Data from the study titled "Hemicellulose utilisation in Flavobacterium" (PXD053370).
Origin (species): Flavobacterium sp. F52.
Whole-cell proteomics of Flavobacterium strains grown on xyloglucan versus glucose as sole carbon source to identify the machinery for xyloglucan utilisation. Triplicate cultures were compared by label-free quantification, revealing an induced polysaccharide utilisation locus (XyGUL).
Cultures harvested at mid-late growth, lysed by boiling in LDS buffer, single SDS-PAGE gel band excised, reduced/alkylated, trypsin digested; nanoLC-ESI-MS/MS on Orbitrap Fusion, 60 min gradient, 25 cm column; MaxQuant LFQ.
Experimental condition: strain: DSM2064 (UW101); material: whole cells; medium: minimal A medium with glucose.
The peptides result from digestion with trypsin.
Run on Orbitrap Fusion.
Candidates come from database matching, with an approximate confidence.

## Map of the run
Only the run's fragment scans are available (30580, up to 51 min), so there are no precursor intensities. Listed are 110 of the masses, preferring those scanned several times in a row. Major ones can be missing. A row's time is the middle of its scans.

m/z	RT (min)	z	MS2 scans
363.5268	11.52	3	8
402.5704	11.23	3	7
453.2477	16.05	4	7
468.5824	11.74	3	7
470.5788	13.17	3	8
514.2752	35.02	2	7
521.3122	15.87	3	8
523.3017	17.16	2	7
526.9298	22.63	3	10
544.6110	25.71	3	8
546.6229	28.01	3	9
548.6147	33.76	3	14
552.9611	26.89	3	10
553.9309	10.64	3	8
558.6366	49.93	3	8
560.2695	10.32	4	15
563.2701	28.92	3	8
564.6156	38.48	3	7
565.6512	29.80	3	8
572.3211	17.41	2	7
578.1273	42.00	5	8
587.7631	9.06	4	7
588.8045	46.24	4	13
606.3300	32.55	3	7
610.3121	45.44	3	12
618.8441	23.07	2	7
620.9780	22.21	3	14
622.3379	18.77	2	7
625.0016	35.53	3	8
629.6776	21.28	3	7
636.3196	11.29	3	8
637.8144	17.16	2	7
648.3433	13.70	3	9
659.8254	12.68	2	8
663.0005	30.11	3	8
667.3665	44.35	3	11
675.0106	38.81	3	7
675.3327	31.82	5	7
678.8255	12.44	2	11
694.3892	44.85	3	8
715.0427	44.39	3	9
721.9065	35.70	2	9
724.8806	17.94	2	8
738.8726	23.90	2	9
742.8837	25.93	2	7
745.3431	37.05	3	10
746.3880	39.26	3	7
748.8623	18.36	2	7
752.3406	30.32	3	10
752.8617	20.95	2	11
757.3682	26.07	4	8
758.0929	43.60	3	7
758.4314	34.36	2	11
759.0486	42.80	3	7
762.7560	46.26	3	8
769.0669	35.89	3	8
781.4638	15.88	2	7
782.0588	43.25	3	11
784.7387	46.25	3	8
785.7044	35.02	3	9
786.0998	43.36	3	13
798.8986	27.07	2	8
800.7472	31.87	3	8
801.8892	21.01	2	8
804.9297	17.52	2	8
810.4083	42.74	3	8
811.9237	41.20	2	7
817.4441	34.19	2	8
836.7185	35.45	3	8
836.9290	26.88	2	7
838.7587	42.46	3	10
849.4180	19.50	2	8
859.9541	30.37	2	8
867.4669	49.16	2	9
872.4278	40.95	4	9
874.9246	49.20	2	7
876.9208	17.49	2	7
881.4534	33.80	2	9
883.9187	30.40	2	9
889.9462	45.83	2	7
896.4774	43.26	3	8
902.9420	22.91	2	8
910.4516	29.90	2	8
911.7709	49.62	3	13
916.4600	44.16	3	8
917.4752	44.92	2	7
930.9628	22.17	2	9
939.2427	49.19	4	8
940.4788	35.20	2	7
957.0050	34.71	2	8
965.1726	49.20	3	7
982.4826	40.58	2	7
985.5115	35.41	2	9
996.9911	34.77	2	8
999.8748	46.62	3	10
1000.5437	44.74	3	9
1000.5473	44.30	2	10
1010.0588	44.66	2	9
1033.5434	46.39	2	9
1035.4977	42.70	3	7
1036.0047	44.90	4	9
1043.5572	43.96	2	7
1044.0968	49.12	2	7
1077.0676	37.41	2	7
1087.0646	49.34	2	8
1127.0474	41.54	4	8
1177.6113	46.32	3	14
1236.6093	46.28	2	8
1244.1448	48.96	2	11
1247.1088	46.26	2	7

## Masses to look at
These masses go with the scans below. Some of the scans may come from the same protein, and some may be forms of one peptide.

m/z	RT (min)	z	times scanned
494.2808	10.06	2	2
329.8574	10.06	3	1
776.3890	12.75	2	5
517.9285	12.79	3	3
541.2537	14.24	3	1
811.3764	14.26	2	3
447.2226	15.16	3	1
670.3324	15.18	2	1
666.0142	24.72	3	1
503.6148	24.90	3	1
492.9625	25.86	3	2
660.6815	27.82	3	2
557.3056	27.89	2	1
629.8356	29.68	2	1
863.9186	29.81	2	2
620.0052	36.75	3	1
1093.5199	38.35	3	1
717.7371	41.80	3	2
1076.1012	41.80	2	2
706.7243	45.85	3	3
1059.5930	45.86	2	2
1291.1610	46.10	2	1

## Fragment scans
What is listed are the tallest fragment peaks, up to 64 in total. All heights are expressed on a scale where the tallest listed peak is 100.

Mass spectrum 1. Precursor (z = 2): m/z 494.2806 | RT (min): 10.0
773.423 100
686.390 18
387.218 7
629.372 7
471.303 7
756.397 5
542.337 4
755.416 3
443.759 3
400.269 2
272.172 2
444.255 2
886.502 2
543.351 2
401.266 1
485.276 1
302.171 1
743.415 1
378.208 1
Ions assigned: 272.172 [y2] | 302.171 [b3] | 378.208 [y8-H2O++] | 387.218 [y8++] | 400.269 [y3] | 443.759 [y9++] | 471.303 [y4] | 485.276 [precursor-H2O++] | 542.337 [y5] | 629.372 [y6] | 686.390 [y7] | 755.416 [y8-H2O] | 756.397 [y8-NH3] | 773.423 [y8] | 886.502 [y9]
Ranked matches:
* TISGSAAKPR | 0.99

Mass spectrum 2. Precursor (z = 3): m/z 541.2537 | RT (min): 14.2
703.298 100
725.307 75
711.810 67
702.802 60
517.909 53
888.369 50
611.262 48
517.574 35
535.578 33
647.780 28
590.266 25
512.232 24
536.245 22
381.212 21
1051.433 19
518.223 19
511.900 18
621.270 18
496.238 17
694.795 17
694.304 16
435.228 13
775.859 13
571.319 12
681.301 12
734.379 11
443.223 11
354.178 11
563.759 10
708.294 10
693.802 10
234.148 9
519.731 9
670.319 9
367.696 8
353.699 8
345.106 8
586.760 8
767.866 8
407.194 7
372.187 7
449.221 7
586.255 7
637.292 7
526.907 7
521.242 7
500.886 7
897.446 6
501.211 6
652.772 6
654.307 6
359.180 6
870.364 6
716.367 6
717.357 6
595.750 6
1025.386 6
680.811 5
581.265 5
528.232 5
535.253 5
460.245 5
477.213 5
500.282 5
Ions assigned: 359.180 [b6-NH3++] | 367.696 [b6++] | 372.187 [internal KQD] | 381.212 [y3] | 443.223 [b4] | 449.221 [b7++] | 496.238 [y4] | 500.282 [internal KQDK] | 517.574 [y12+++] | 517.909 [y12+++ M+1] | 535.253 [precursor-H2O+++] | 535.578 [precursor-NH3+++] | 563.759 [b9++] | 571.319 [b5] | 581.265 [y9-H2O++] | 590.266 [y9++] | 611.262 [y5] | 621.270 [b10++] | 647.780 [y10++] | 702.802 [y11-H2O++] | 703.298 [y11-NH3++] | 711.810 [y11++] | 716.367 [b6-H2O] | 717.357 [b6-NH3] | 725.307 [y6] | 734.379 [b6] | 775.859 [y12++] | 870.364 [y7-H2O] | 888.369 [y7] | 897.446 [b7] | 1051.433 [y8]
Ranked matches:
* AKQDKYYNDDFSK | 0.99

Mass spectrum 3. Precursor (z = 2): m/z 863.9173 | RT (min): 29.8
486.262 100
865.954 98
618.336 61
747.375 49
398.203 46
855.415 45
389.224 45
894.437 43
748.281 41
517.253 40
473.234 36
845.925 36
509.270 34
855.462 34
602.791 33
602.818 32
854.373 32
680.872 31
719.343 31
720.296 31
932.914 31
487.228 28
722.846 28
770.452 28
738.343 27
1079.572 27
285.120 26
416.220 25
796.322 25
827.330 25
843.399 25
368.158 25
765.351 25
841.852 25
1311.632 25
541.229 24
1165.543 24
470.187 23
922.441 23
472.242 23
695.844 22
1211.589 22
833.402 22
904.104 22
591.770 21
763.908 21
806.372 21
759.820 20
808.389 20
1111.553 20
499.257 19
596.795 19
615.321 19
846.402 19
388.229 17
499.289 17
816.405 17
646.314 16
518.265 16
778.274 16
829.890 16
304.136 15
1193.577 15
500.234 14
Ions assigned: 285.120 [b3-H2O] | 398.203 [b4-H2O] | 416.220 [b4] | 486.262 [y4] | 487.228 [internal FPNQ] | 499.257 [b5-H2O] | 500.234 [b5-NH3] | 517.253 [b5] | 596.795 [y10-H2O++] | 719.343 [b7] | 747.375 [y6] | 833.402 [b8] | 855.415 [precursor-NH3++] | 894.437 [y7] | 1193.577 [y10-NH3] | 1311.632 [y11]
Ranked matches:
* SNTITTTNFNFPNQK | 0.90

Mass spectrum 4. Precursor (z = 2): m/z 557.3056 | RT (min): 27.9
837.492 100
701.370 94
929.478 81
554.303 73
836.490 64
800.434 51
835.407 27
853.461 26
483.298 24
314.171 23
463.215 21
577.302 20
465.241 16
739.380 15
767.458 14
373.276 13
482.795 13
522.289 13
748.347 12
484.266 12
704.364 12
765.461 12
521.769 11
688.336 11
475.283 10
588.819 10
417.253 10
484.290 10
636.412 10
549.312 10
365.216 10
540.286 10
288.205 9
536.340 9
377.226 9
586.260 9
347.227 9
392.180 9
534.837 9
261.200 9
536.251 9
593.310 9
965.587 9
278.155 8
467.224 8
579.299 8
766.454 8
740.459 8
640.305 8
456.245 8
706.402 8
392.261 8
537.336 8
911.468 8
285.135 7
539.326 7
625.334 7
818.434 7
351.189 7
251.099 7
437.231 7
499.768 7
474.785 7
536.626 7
Ions assigned: 288.205 [y2] | 314.171 [b3] | 351.189 [y5++] | 417.253 [y3] | 456.245 [y7-H2O++] | 465.241 [y7++] | 554.303 [y4] | 701.370 [y5] | 800.434 [y6] | 911.468 [y7-H2O] | 929.478 [y7]
Ranked matches:
* ALEVFHELR | 0.99

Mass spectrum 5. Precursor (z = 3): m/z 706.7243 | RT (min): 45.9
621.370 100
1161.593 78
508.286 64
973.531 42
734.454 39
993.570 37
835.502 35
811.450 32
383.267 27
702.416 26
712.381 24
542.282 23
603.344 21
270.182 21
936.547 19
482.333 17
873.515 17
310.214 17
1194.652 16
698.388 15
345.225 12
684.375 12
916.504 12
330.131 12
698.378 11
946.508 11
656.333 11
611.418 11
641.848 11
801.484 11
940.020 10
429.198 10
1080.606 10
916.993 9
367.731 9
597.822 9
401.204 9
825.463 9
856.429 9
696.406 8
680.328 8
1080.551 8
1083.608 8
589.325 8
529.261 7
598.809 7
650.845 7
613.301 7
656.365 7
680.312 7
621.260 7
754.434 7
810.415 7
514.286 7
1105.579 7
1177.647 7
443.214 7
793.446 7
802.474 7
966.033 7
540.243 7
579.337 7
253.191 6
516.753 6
Ions assigned: 270.182 [b3] | 330.131 [internal VDD] | 345.225 [y3] | 367.731 [y6++] | 383.267 [b4] | 429.198 [internal VDDV] | 443.214 [internal LVDD] | 482.333 [b5] | 508.286 [y4] | 597.822 [y11++] | 621.370 [y5] | 712.381 [b7] | 734.454 [y6] | 793.446 [b8-H2O] | 810.415 [y15-NH3++] | 811.450 [b8] | 835.502 [y7] | 916.504 [y17-NH3++] | 936.547 [y8] | 966.033 [y18-NH3++] | 993.570 [y9] | 1080.606 [y10] | 1194.652 [y11]
Ranked matches:
* GLVLVDDVLNSGTTLIYAVR | 0.90

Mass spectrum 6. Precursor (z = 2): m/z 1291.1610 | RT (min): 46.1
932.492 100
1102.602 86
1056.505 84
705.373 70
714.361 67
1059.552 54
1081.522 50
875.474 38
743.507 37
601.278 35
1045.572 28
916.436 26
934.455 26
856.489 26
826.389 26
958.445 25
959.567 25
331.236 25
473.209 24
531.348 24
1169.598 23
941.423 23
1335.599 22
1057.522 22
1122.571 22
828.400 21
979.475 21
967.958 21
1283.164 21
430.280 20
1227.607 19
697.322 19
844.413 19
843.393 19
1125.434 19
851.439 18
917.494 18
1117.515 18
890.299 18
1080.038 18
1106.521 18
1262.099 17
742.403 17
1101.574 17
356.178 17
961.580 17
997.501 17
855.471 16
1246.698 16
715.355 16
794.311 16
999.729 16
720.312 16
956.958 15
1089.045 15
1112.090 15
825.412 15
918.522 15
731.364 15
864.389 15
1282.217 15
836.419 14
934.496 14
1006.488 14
Ions assigned: 430.280 [y4] | 473.209 [b4] | 601.278 [b5] | 697.322 [b6-NH3] | 705.373 [y7] | 714.361 [b6] | 826.389 [b7-NH3] | 843.393 [b7] | 875.474 [y9] | 932.492 [y10] | 934.496 [y18++] | 1045.572 [y11] | 1056.505 [b9] | 1102.602 [y12] | 1112.090 [y21++]
Ranked matches:
* MNLNQIENVYFIGIGGIGMSALAR | 0.99
Probable second peptide in the scan: FGSNQEMEEAVLASESELVTVALK/2 at m/z 1291.14, with 331.236 [y3] | 531.348 [y5] | 743.507 [y7] | 794.311 [b7]

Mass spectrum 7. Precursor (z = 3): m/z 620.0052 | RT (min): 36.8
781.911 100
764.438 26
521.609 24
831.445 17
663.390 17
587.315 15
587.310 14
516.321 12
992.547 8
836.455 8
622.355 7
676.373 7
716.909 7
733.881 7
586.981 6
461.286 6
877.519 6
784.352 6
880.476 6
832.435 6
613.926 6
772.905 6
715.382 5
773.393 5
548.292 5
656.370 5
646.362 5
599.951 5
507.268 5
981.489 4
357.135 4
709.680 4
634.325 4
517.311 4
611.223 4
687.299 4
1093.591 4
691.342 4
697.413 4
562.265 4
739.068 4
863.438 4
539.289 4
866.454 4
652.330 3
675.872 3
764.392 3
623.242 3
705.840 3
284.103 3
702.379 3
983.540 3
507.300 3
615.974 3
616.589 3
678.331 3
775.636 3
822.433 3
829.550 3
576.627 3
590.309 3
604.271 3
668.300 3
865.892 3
Ions assigned: 516.321 [y4] | 521.609 [y14+++] | 586.981 [y16+++] | 634.325 [b7-H2O] | 646.362 [y5-NH3] | 652.330 [b7] | 663.390 [y5] | 675.872 [y12++] | 764.438 [y6] | 772.905 [y14-H2O++] | 773.393 [y14-NH3++] | 781.911 [y14++] | 822.433 [y15-H2O++] | 831.445 [y15++] | 866.454 [b9] | 877.519 [y7] | 981.489 [b10] | 992.547 [y8] | 1093.591 [y9]
Ranked matches:
* VPVPDGSLTDITFNVKR | 0.99

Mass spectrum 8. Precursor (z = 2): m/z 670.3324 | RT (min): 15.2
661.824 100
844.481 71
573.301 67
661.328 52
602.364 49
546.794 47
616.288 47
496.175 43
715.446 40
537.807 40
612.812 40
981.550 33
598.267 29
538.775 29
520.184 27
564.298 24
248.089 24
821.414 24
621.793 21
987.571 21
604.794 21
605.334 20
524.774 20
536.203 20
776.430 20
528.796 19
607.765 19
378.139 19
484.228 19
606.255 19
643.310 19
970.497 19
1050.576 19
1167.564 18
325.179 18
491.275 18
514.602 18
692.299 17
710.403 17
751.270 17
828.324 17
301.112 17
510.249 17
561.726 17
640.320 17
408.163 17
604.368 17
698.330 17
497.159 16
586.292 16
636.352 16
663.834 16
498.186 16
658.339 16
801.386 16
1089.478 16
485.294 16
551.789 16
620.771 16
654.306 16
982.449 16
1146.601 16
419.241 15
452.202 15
Ions assigned: 491.275 [y8++] | 496.175 [b4] | 546.794 [y9-NH3++] | 602.364 [y5] | 612.812 [y10++] | 661.328 [precursor-H2O++] | 661.824 [precursor-NH3++] | 715.446 [y6] | 844.481 [y7] | 981.550 [y8]
Ranked matches:
* DDQHELGELKR | 0.99

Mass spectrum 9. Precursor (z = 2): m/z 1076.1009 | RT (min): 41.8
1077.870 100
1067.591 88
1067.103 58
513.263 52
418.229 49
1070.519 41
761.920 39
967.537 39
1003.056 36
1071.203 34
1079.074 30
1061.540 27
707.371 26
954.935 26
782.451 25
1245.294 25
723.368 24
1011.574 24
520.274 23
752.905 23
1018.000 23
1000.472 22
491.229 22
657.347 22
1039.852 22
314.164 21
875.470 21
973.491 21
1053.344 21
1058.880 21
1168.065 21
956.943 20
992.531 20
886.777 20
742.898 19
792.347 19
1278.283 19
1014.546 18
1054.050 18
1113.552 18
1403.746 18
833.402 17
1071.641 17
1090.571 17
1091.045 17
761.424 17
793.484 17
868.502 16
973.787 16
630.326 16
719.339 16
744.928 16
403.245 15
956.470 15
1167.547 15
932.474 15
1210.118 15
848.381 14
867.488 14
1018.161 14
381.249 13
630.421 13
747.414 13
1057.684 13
Ions assigned: 418.229 [y4] | 513.263 [b5] | 723.368 [b7-H2O] | 752.905 [b14-NH3++] | 761.424 [b14++] | 867.488 [b16++] | 967.537 [b18++] | 1003.056 [b19++] | 1011.574 [y19++] | 1067.103 [precursor-H2O++] | 1067.591 [precursor-NH3++]
Ranked matches:
* EGLNVEVRPVIVSELVEAAK | 0.90

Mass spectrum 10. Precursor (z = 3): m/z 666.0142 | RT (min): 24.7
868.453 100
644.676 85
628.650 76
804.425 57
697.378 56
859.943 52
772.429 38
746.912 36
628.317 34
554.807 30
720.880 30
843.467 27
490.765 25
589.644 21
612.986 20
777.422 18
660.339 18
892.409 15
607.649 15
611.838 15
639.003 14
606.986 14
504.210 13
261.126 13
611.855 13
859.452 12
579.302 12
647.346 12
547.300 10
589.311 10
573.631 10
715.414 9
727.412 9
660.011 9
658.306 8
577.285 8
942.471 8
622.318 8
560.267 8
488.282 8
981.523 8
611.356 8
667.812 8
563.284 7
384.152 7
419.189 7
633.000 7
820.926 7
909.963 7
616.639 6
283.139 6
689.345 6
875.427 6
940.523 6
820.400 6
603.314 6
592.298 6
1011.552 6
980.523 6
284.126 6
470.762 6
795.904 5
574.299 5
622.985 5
Ions assigned: 261.126 [b2] | 488.282 [y4] | 490.765 [y9++] | 504.210 [b4] | 577.285 [b10++] | 579.302 [y16+++] | 611.356 [y11++] | 628.317 [y17+++] | 628.650 [y17+++ M+1] | 644.676 [precursor-CH4SO+++] | 660.011 [precursor-H2O+++] | 660.339 [precursor-NH3+++] | 697.378 [y13++] | 715.414 [y6] | 746.912 [y14++] | 772.429 [y7] | 804.425 [y15++] | 843.467 [y8] | 859.452 [y16-H2O++] | 859.943 [y16-NH3++] | 868.453 [y16++] | 980.523 [y9]
Ranked matches:
* LM[+15.9949]QDVGDKLHAGNIELAR | 0.99

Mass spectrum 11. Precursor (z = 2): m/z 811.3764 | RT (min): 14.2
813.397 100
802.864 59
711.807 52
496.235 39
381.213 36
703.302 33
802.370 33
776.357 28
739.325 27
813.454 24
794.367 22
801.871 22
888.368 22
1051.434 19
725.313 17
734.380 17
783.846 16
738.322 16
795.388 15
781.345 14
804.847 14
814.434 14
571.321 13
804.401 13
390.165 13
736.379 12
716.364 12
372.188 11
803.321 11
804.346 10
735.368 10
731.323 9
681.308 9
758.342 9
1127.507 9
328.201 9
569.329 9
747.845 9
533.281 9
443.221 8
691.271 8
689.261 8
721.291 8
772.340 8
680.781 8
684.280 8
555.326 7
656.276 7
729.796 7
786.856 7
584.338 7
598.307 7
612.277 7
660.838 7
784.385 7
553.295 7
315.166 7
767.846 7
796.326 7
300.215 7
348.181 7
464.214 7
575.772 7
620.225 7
The same neutral mass as scan 2, at another charge and at about the same time. Shared peaks include scan 2's b5, b6, y3, y4, y6, y7, y8 and y11++.
Ions assigned: 328.201 [b3] | 372.188 [internal KQD] | 381.213 [y3] | 443.221 [b4] | 496.235 [y4] | 571.321 [b5] | 612.277 [b10-H2O++] | 703.302 [y11-NH3++] | 711.807 [y11++] | 716.364 [b6-H2O] | 725.313 [y6] | 734.380 [b6] | 738.322 [b12++] | 802.370 [precursor-H2O++] | 802.864 [precursor-NH3++] | 888.368 [y7] | 1051.434 [y8]
Ranked matches:
* AKQDKYYNDDFSK | 0.99

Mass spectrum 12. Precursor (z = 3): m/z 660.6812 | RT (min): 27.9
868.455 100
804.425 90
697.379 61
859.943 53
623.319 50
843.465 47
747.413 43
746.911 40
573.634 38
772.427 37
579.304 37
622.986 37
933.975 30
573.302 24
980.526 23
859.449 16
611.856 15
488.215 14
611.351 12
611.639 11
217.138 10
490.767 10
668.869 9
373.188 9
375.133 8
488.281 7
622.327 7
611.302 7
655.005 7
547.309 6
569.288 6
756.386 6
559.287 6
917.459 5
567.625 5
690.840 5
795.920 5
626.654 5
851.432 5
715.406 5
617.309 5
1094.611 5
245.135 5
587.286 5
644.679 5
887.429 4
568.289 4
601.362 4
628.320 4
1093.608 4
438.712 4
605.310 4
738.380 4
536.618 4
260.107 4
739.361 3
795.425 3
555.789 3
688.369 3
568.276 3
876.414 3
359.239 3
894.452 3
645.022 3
Compared with scan 10, the neutral mass is about 16.00 Da lighter. Shared peaks include scan 10's y9, y9++, y11++, y13++, y14++, y15++, y16++ and y16+++. Shifted by that mass, divided by the ion's charge: that scan's b4 to 488.215, b10++ to 569.288, y17+++ to 622.986.
Ions assigned: 217.138 [a2] | 245.135 [b2] | 260.107 [internal MQ] | 359.239 [y3] | 373.188 [b3] | 375.133 [internal MQD] | 488.215 [b4] | 488.281 [y4] | 490.767 [y9++] | 536.618 [y15+++] | 547.309 [y10++] | 559.287 [a5] | 569.288 [b10++] | 579.304 [y16+++] | 587.286 [b5] | 601.362 [y5] | 611.351 [y11++] | 611.856 [y11++ M+1] | 622.986 [y17+++] | 623.319 [y17+++ M+1] | 655.005 [precursor-NH3+++] | 668.869 [y12++] | 688.369 [y13-H2O++] | 697.379 [y13++] | 715.406 [y6] | 746.911 [y14++] | 747.413 [y14++ M+1] | 772.427 [y7] | 795.425 [y15-H2O++] | 795.920 [y15-NH3++] | 804.425 [y15++] | 843.465 [y8] | 859.943 [y16-NH3++] | 868.455 [y16++] | 887.429 [b8] | 894.452 [b17-H2O++] | 933.975 [y17++] | 980.526 [y9] | 1093.608 [y10] | 1094.611 [y10 M+1]
Ranked matches:
* LMQDVGDKLHAGNIELAR | 0.99

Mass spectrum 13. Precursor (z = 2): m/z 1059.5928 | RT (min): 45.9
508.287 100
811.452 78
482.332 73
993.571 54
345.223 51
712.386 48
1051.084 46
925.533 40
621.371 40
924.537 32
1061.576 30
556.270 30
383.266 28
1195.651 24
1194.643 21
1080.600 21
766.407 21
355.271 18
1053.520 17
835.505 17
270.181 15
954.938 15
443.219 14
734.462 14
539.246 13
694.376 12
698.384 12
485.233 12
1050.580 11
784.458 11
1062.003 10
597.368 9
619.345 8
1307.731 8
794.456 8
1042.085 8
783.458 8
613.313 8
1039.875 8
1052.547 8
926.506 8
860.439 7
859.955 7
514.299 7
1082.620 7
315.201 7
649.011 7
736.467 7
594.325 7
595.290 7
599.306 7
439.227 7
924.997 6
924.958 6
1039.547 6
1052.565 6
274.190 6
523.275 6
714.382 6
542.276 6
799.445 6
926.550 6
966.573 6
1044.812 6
Same neutral mass as scan 5, at another charge and at about the same time. The peaks in common include scan 5's y3, y4, y5, y6, y7, y9, y10 and y11.
Ions assigned: 270.181 [b3] | 274.190 [y2] | 345.223 [y3] | 355.271 [a4] | 383.266 [b4] | 482.332 [b5] | 508.287 [y4] | 597.368 [b6] | 621.371 [y5] | 694.376 [b7-H2O] | 712.386 [b7] | 734.462 [y6] | 783.458 [a8] | 811.452 [b8] | 835.505 [y7] | 859.955 [y16-NH3++] | 924.537 [b9] | 924.997 [y17++] | 993.571 [y9] | 1050.580 [precursor-H2O++] | 1051.084 [precursor-NH3++] | 1080.600 [y10] | 1194.643 [y11] | 1195.651 [y11 M+1] | 1307.731 [y12]
Ranked matches:
* GLVLVDDVLNSGTTLIYAVR | 0.99

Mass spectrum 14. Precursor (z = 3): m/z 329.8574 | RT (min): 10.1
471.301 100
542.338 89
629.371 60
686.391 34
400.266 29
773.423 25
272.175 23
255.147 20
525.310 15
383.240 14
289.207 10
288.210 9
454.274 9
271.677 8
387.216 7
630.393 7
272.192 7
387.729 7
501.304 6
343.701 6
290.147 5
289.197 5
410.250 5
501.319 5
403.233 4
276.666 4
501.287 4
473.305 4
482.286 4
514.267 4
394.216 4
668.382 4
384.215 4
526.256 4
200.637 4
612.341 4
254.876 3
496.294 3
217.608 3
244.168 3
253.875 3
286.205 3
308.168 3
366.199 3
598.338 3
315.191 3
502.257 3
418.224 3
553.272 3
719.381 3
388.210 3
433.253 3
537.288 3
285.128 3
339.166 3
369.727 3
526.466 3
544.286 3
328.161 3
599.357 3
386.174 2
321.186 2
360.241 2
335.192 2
The same neutral mass as scan 1, at another charge and at about the same time. Shared peaks include scan 1's y2, y3, y4, y5, y6, y7, y8 and y8++.
Ions assigned: 200.637 [y3++] | 255.147 [y2-NH3] | 271.677 [y5++] | 272.175 [y2] | 315.191 [y6++] | 335.192 [y7-NH3++] | 343.701 [y7++] | 383.240 [y3-NH3] | 387.216 [y8++] | 400.266 [y3] | 454.274 [y4-NH3] | 471.301 [y4] | 525.310 [y5-NH3] | 542.338 [y5] | 612.341 [y6-NH3] | 629.371 [y6] | 668.382 [y7-H2O] | 686.391 [y7] | 773.423 [y8]
Ranked matches:
* TISGSAAKPR | 0.99

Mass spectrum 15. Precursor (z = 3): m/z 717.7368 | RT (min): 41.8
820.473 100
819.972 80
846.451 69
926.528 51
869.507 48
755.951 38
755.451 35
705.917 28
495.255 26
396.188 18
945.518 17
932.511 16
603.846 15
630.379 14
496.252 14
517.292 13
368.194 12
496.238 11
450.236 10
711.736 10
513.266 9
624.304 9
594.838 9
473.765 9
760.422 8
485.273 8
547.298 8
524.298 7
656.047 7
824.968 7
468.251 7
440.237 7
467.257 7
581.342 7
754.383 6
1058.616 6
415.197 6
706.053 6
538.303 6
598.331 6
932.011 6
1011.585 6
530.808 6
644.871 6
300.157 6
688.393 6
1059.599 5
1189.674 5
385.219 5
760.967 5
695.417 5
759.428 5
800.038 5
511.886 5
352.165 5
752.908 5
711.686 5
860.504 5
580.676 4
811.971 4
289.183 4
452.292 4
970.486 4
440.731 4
Ions assigned: 289.183 [y3] | 300.157 [b3] | 385.219 [internal EVR] | 396.188 [b4-H2O] | 440.237 [b8-H2O++] | 440.731 [b8-NH3++] | 485.273 [a5] | 495.255 [b5-H2O] | 496.238 [b5-NH3] | 513.266 [b5] | 517.292 [y5] | 538.303 [b10-H2O++] | 547.298 [b10++] | 594.838 [b11-H2O++] | 603.846 [b11++] | 624.304 [b6-H2O] | 630.379 [y6] | 644.871 [b12-NH3++] | 688.393 [b13-NH3++] | 705.917 [y13++] | 711.736 [precursor-H2O+++] | 752.908 [b14-NH3++] | 755.451 [y14++] | 755.951 [y14++ M+1] | 759.428 [y7] | 819.972 [y15++] | 820.473 [y15++ M+1] | 846.451 [y8] | 860.504 [y16-H2O++] | 869.507 [y16++] | 926.528 [y17++] | 932.011 [b17++] | 945.518 [y9] | 1011.585 [y19++] | 1058.616 [y10] | 1189.674 [b11-NH3]
Ranked matches:
* EGLNVEVRPVIVSELVEAAK | 0.99

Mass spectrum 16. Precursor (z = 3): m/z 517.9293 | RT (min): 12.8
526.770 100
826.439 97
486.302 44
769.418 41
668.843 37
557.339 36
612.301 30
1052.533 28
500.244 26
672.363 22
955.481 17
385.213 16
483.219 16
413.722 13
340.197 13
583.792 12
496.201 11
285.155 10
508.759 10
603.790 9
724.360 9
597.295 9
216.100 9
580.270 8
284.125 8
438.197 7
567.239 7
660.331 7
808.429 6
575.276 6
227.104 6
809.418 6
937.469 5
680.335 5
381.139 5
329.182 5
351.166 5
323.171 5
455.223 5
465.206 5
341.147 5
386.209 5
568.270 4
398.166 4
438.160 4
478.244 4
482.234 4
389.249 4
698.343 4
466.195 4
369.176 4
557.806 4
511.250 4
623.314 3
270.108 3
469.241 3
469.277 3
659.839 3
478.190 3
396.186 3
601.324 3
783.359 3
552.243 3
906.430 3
Ions assigned: 216.100 [b2] | 227.104 [internal PE] | 270.108 [internal GPD] | 284.125 [internal PEG] | 285.155 [internal IGN] | 329.182 [b3] | 340.197 [internal PNK] | 341.147 [internal NPE] | 369.176 [b4-NH3] | 385.213 [y7++] | 389.249 [y3] | 398.166 [internal GNPE] | 413.722 [y8++] | 469.241 [y9-H2O++] | 469.277 [y4-NH3] | 478.244 [y9++] | 482.234 [b5-H2O] | 483.219 [b5-NH3] | 486.302 [y4] | 496.201 [internal PEGPD] | 500.244 [b5] | 526.770 [y10++] | 557.339 [y5] | 567.239 [internal PEGPDA] | 575.276 [y11-NH3++] | 580.270 [b6-NH3] | 583.792 [y11++] | 597.295 [b6] | 603.790 [y12-NH3++] | 612.301 [y12++] | 623.314 [internal PDAPNK] | 659.839 [y13-H2O++] | 660.331 [y13-NH3++] | 668.843 [y13++] | 672.363 [y6] | 724.360 [y14-NH3++] | 769.418 [y7] | 783.359 [b8] | 808.429 [y8-H2O] | 809.418 [y8-NH3] | 826.439 [y8] | 937.469 [y9-H2O] | 955.481 [y9] | 1052.533 [y10]
Ranked matches:
* SQIGNPEGPDAPNKK | 0.99

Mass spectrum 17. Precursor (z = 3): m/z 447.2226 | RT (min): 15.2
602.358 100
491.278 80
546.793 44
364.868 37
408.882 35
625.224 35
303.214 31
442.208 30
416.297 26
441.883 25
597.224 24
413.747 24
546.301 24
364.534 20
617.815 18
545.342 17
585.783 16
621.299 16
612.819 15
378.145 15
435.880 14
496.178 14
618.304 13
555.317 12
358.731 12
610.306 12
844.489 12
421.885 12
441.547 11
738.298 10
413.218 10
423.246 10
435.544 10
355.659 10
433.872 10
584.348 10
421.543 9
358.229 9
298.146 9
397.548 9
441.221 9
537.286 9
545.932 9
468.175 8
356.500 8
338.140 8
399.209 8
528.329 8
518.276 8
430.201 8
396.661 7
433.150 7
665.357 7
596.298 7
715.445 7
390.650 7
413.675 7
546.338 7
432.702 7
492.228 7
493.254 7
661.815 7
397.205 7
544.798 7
The same neutral mass as scan 8, in a different charge state and at about the same time. Shared peaks include that scan's b4, y5, y6, y7, y8++ and y10++.
Ions assigned: 303.214 [y2] | 358.229 [y6++] | 408.882 [y10+++] | 413.747 [y7-H2O++] | 416.297 [y3] | 441.221 [precursor-H2O+++] | 441.547 [precursor-NH3+++] | 491.278 [y8++] | 496.178 [b4] | 545.342 [y4] | 546.301 [y9-H2O++] | 546.793 [y9-NH3++] | 584.348 [y5-H2O] | 597.224 [a5] | 602.358 [y5] | 612.819 [y10++] | 625.224 [b5] | 715.445 [y6] | 738.298 [b6] | 844.489 [y7]
Ranked matches:
* DDQHELGELKR | 0.99

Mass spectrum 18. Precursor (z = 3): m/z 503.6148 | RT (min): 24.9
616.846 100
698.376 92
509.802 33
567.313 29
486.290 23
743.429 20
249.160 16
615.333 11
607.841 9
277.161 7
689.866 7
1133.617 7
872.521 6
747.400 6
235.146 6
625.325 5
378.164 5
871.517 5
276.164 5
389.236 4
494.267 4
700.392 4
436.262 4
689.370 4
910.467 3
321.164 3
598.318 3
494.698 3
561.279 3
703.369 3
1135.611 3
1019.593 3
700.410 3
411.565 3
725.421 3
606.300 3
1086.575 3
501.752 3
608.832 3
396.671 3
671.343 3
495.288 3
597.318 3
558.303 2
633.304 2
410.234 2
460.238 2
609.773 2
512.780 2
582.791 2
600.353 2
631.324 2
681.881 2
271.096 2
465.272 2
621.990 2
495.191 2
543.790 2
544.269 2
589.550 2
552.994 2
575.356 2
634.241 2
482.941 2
Ions assigned: 249.160 [a2] | 378.164 [internal YVD] | 389.236 [y3] | 411.565 [y10+++] | 436.262 [y7++] | 486.290 [y4] | 509.802 [y8++] | 558.303 [y9-H2O++] | 567.313 [y9++] | 597.318 [y5-H2O] | 607.841 [y10-H2O++] | 608.832 [b10-NH3++] | 615.333 [y5] | 616.846 [y10++] | 689.370 [y11-H2O++] | 689.866 [y11-NH3++] | 698.376 [y11++] | 725.421 [y6-H2O] | 743.429 [y6] | 871.517 [y7] | 1133.617 [y9]
Ranked matches:
* LYVDFKKEPLEK | 0.99

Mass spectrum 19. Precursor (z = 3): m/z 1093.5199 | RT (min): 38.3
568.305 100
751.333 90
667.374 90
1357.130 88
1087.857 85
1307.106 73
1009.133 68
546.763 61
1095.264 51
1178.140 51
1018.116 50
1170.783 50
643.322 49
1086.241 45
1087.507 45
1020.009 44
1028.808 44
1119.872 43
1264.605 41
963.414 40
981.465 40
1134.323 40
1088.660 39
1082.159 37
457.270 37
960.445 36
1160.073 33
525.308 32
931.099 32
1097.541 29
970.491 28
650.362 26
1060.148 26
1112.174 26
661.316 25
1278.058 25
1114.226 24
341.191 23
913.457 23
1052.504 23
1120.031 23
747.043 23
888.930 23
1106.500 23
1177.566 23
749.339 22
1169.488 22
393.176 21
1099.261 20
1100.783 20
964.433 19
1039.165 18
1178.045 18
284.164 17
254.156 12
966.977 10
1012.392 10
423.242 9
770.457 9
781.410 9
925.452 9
Ions assigned: 393.176 [y3] | 568.305 [b6] | 667.374 [b7] | 751.333 [y7] | 925.452 [b9] | 963.414 [y9] | 1009.133 [y28+++] | 1087.507 [precursor-H2O+++] | 1087.857 [precursor-NH3+++] | 1120.031 [y21++] | 1264.605 [b24++]
Ranked matches:
* GPVSQVVEEDNSVYNTAGIEVKPDFPGGMDK | 0.60

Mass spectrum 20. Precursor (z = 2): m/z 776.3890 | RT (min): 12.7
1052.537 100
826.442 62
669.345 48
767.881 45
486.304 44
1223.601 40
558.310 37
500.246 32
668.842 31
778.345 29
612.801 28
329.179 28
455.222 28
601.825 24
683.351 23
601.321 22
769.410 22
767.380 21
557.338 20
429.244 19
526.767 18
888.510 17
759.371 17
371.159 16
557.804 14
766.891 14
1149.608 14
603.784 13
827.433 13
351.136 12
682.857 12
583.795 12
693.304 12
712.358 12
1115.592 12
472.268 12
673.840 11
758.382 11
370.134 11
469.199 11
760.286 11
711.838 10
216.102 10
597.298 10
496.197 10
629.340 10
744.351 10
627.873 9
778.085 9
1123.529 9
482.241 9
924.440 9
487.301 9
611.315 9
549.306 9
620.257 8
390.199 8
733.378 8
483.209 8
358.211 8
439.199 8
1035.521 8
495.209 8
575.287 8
The same neutral mass as scan 16, at another charge and at about the same time. Recurring here: that scan's y4, y5, y7, y8, y10, y10++, y11++ and y13++.
Ions assigned: 216.102 [b2] | 329.179 [b3] | 482.241 [b5-H2O] | 486.304 [y4] | 500.246 [b5] | 526.767 [y10++] | 557.338 [y5] | 575.287 [y11-NH3++] | 583.795 [y11++] | 597.298 [b6] | 603.784 [y12-NH3++] | 668.842 [y13++] | 669.345 [y13++ M+1] | 767.380 [precursor-H2O++] | 767.881 [precursor-NH3++] | 769.410 [y7] | 826.442 [y8] | 1035.521 [y10-NH3] | 1052.537 [y10] | 1223.601 [y12]
Ranked matches:
* SQIGNPEGPDAPNKK | 0.99

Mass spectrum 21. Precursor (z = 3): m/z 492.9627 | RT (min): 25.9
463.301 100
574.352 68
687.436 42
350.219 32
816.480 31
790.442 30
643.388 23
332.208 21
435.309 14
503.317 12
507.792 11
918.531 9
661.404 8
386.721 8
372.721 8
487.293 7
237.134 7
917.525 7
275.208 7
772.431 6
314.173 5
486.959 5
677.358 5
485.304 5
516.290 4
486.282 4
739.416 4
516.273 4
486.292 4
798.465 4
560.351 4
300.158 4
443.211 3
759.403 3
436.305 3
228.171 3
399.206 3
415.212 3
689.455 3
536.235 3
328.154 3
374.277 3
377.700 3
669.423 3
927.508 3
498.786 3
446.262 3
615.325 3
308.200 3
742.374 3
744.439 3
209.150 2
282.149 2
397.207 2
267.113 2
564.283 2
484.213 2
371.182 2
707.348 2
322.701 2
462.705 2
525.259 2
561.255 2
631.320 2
Ions assigned: 228.171 [internal VK] | 237.134 [b2] | 275.208 [y2] | 332.208 [b3-H2O] | 350.219 [b3] | 374.277 [y3] | 386.721 [b7-H2O++] | 435.309 [a4] | 443.211 [internal EIAE] | 463.301 [b4] | 485.304 [y4-H2O] | 486.292 [y4-NH3] | 486.959 [precursor-H2O+++] | 487.293 [precursor-NH3+++] | 498.786 [y9-H2O++] | 503.317 [y4] | 507.792 [y9++] | 560.351 [b5] | 574.352 [y5] | 643.388 [b6-H2O] | 661.404 [b6] | 669.423 [y6-H2O] | 687.436 [y6] | 772.431 [b7-H2O] | 790.442 [b7] | 798.465 [y7-H2O] | 816.480 [y7] | 917.525 [y8]
Ranked matches:
* HVLIPTEIAEVKK | 0.99

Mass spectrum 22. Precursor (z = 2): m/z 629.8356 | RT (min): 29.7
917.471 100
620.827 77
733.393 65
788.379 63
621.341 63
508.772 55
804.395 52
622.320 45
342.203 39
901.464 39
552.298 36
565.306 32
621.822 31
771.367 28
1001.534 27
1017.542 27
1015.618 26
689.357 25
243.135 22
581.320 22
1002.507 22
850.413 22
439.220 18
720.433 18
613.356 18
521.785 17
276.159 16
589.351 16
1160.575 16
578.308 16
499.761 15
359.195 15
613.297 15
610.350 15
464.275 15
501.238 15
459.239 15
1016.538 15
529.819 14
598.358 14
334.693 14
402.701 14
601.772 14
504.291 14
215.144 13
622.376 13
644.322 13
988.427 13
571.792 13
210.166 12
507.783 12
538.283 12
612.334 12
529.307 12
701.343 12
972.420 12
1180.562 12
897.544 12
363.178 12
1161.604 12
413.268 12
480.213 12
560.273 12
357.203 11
Ions assigned: 243.135 [b2] | 276.159 [y2] | 342.203 [b3] | 402.701 [y6++] | 439.220 [y3] | 459.239 [y7++] | 499.761 [y8-H2O++] | 508.772 [y8++] | 552.298 [y4] | 565.306 [y9++] | 620.827 [precursor-H2O++] | 689.357 [y5] | 804.395 [y6] | 917.471 [y7] | 1016.538 [y8]
Ranked matches:
* ELVLDHLYEK | 0.99
Probable second peptide in the scan: VSATLSYYDIK/2 at m/z 630.33, with 538.283 [y4] | 788.379 [y6] | 901.464 [y7] | 1002.507 [y8] | 1160.575 [y10]

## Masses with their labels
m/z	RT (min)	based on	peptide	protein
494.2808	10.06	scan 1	TISGSAAKPR	-
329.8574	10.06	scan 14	TISGSAAKPR	-
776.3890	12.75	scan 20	SQIGNPEGPDAPNKK	-
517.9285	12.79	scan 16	SQIGNPEGPDAPNKK	-
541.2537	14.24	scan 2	AKQDKYYNDDFSK	-
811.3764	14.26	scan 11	AKQDKYYNDDFSK	-
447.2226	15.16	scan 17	DDQHELGELKR	-
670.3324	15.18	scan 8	DDQHELGELKR	-
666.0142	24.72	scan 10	LM[+15.9949]QDVGDKLHAGNIELAR	-
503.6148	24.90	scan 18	LYVDFKKEPLEK	-
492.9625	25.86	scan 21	HVLIPTEIAEVKK	-
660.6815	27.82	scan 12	LMQDVGDKLHAGNIELAR	-
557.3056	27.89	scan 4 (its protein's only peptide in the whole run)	ALEVFHELR	TPM domain-containing protein (A0AAC9CY40) (rests on one peptide)
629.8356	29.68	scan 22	ELVLDHLYEK	-
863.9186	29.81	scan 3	SNTITTTNFNFPNQK	purC
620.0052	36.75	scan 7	VPVPDGSLTDITFNVKR	Glyceraldehyde 3-phosphate dehydrogenase (A0ABY0M090)
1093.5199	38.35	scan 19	GPVSQVVEEDNSVYNTAGIEVKPDFPGGMDK (uncertain)	-
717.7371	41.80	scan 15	EGLNVEVRPVIVSELVEAAK	-
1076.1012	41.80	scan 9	EGLNVEVRPVIVSELVEAAK	-
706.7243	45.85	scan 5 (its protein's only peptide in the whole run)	GLVLVDDVLNSGTTLIYAVR	Bifunctional protein PyrR (A0AAC9D312) (rests on one peptide)
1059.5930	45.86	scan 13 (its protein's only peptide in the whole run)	GLVLVDDVLNSGTTLIYAVR	Bifunctional protein PyrR (A0AAC9D312) (rests on one peptide)
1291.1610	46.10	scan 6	MNLNQIENVYFIGIGGIGMSALAR	-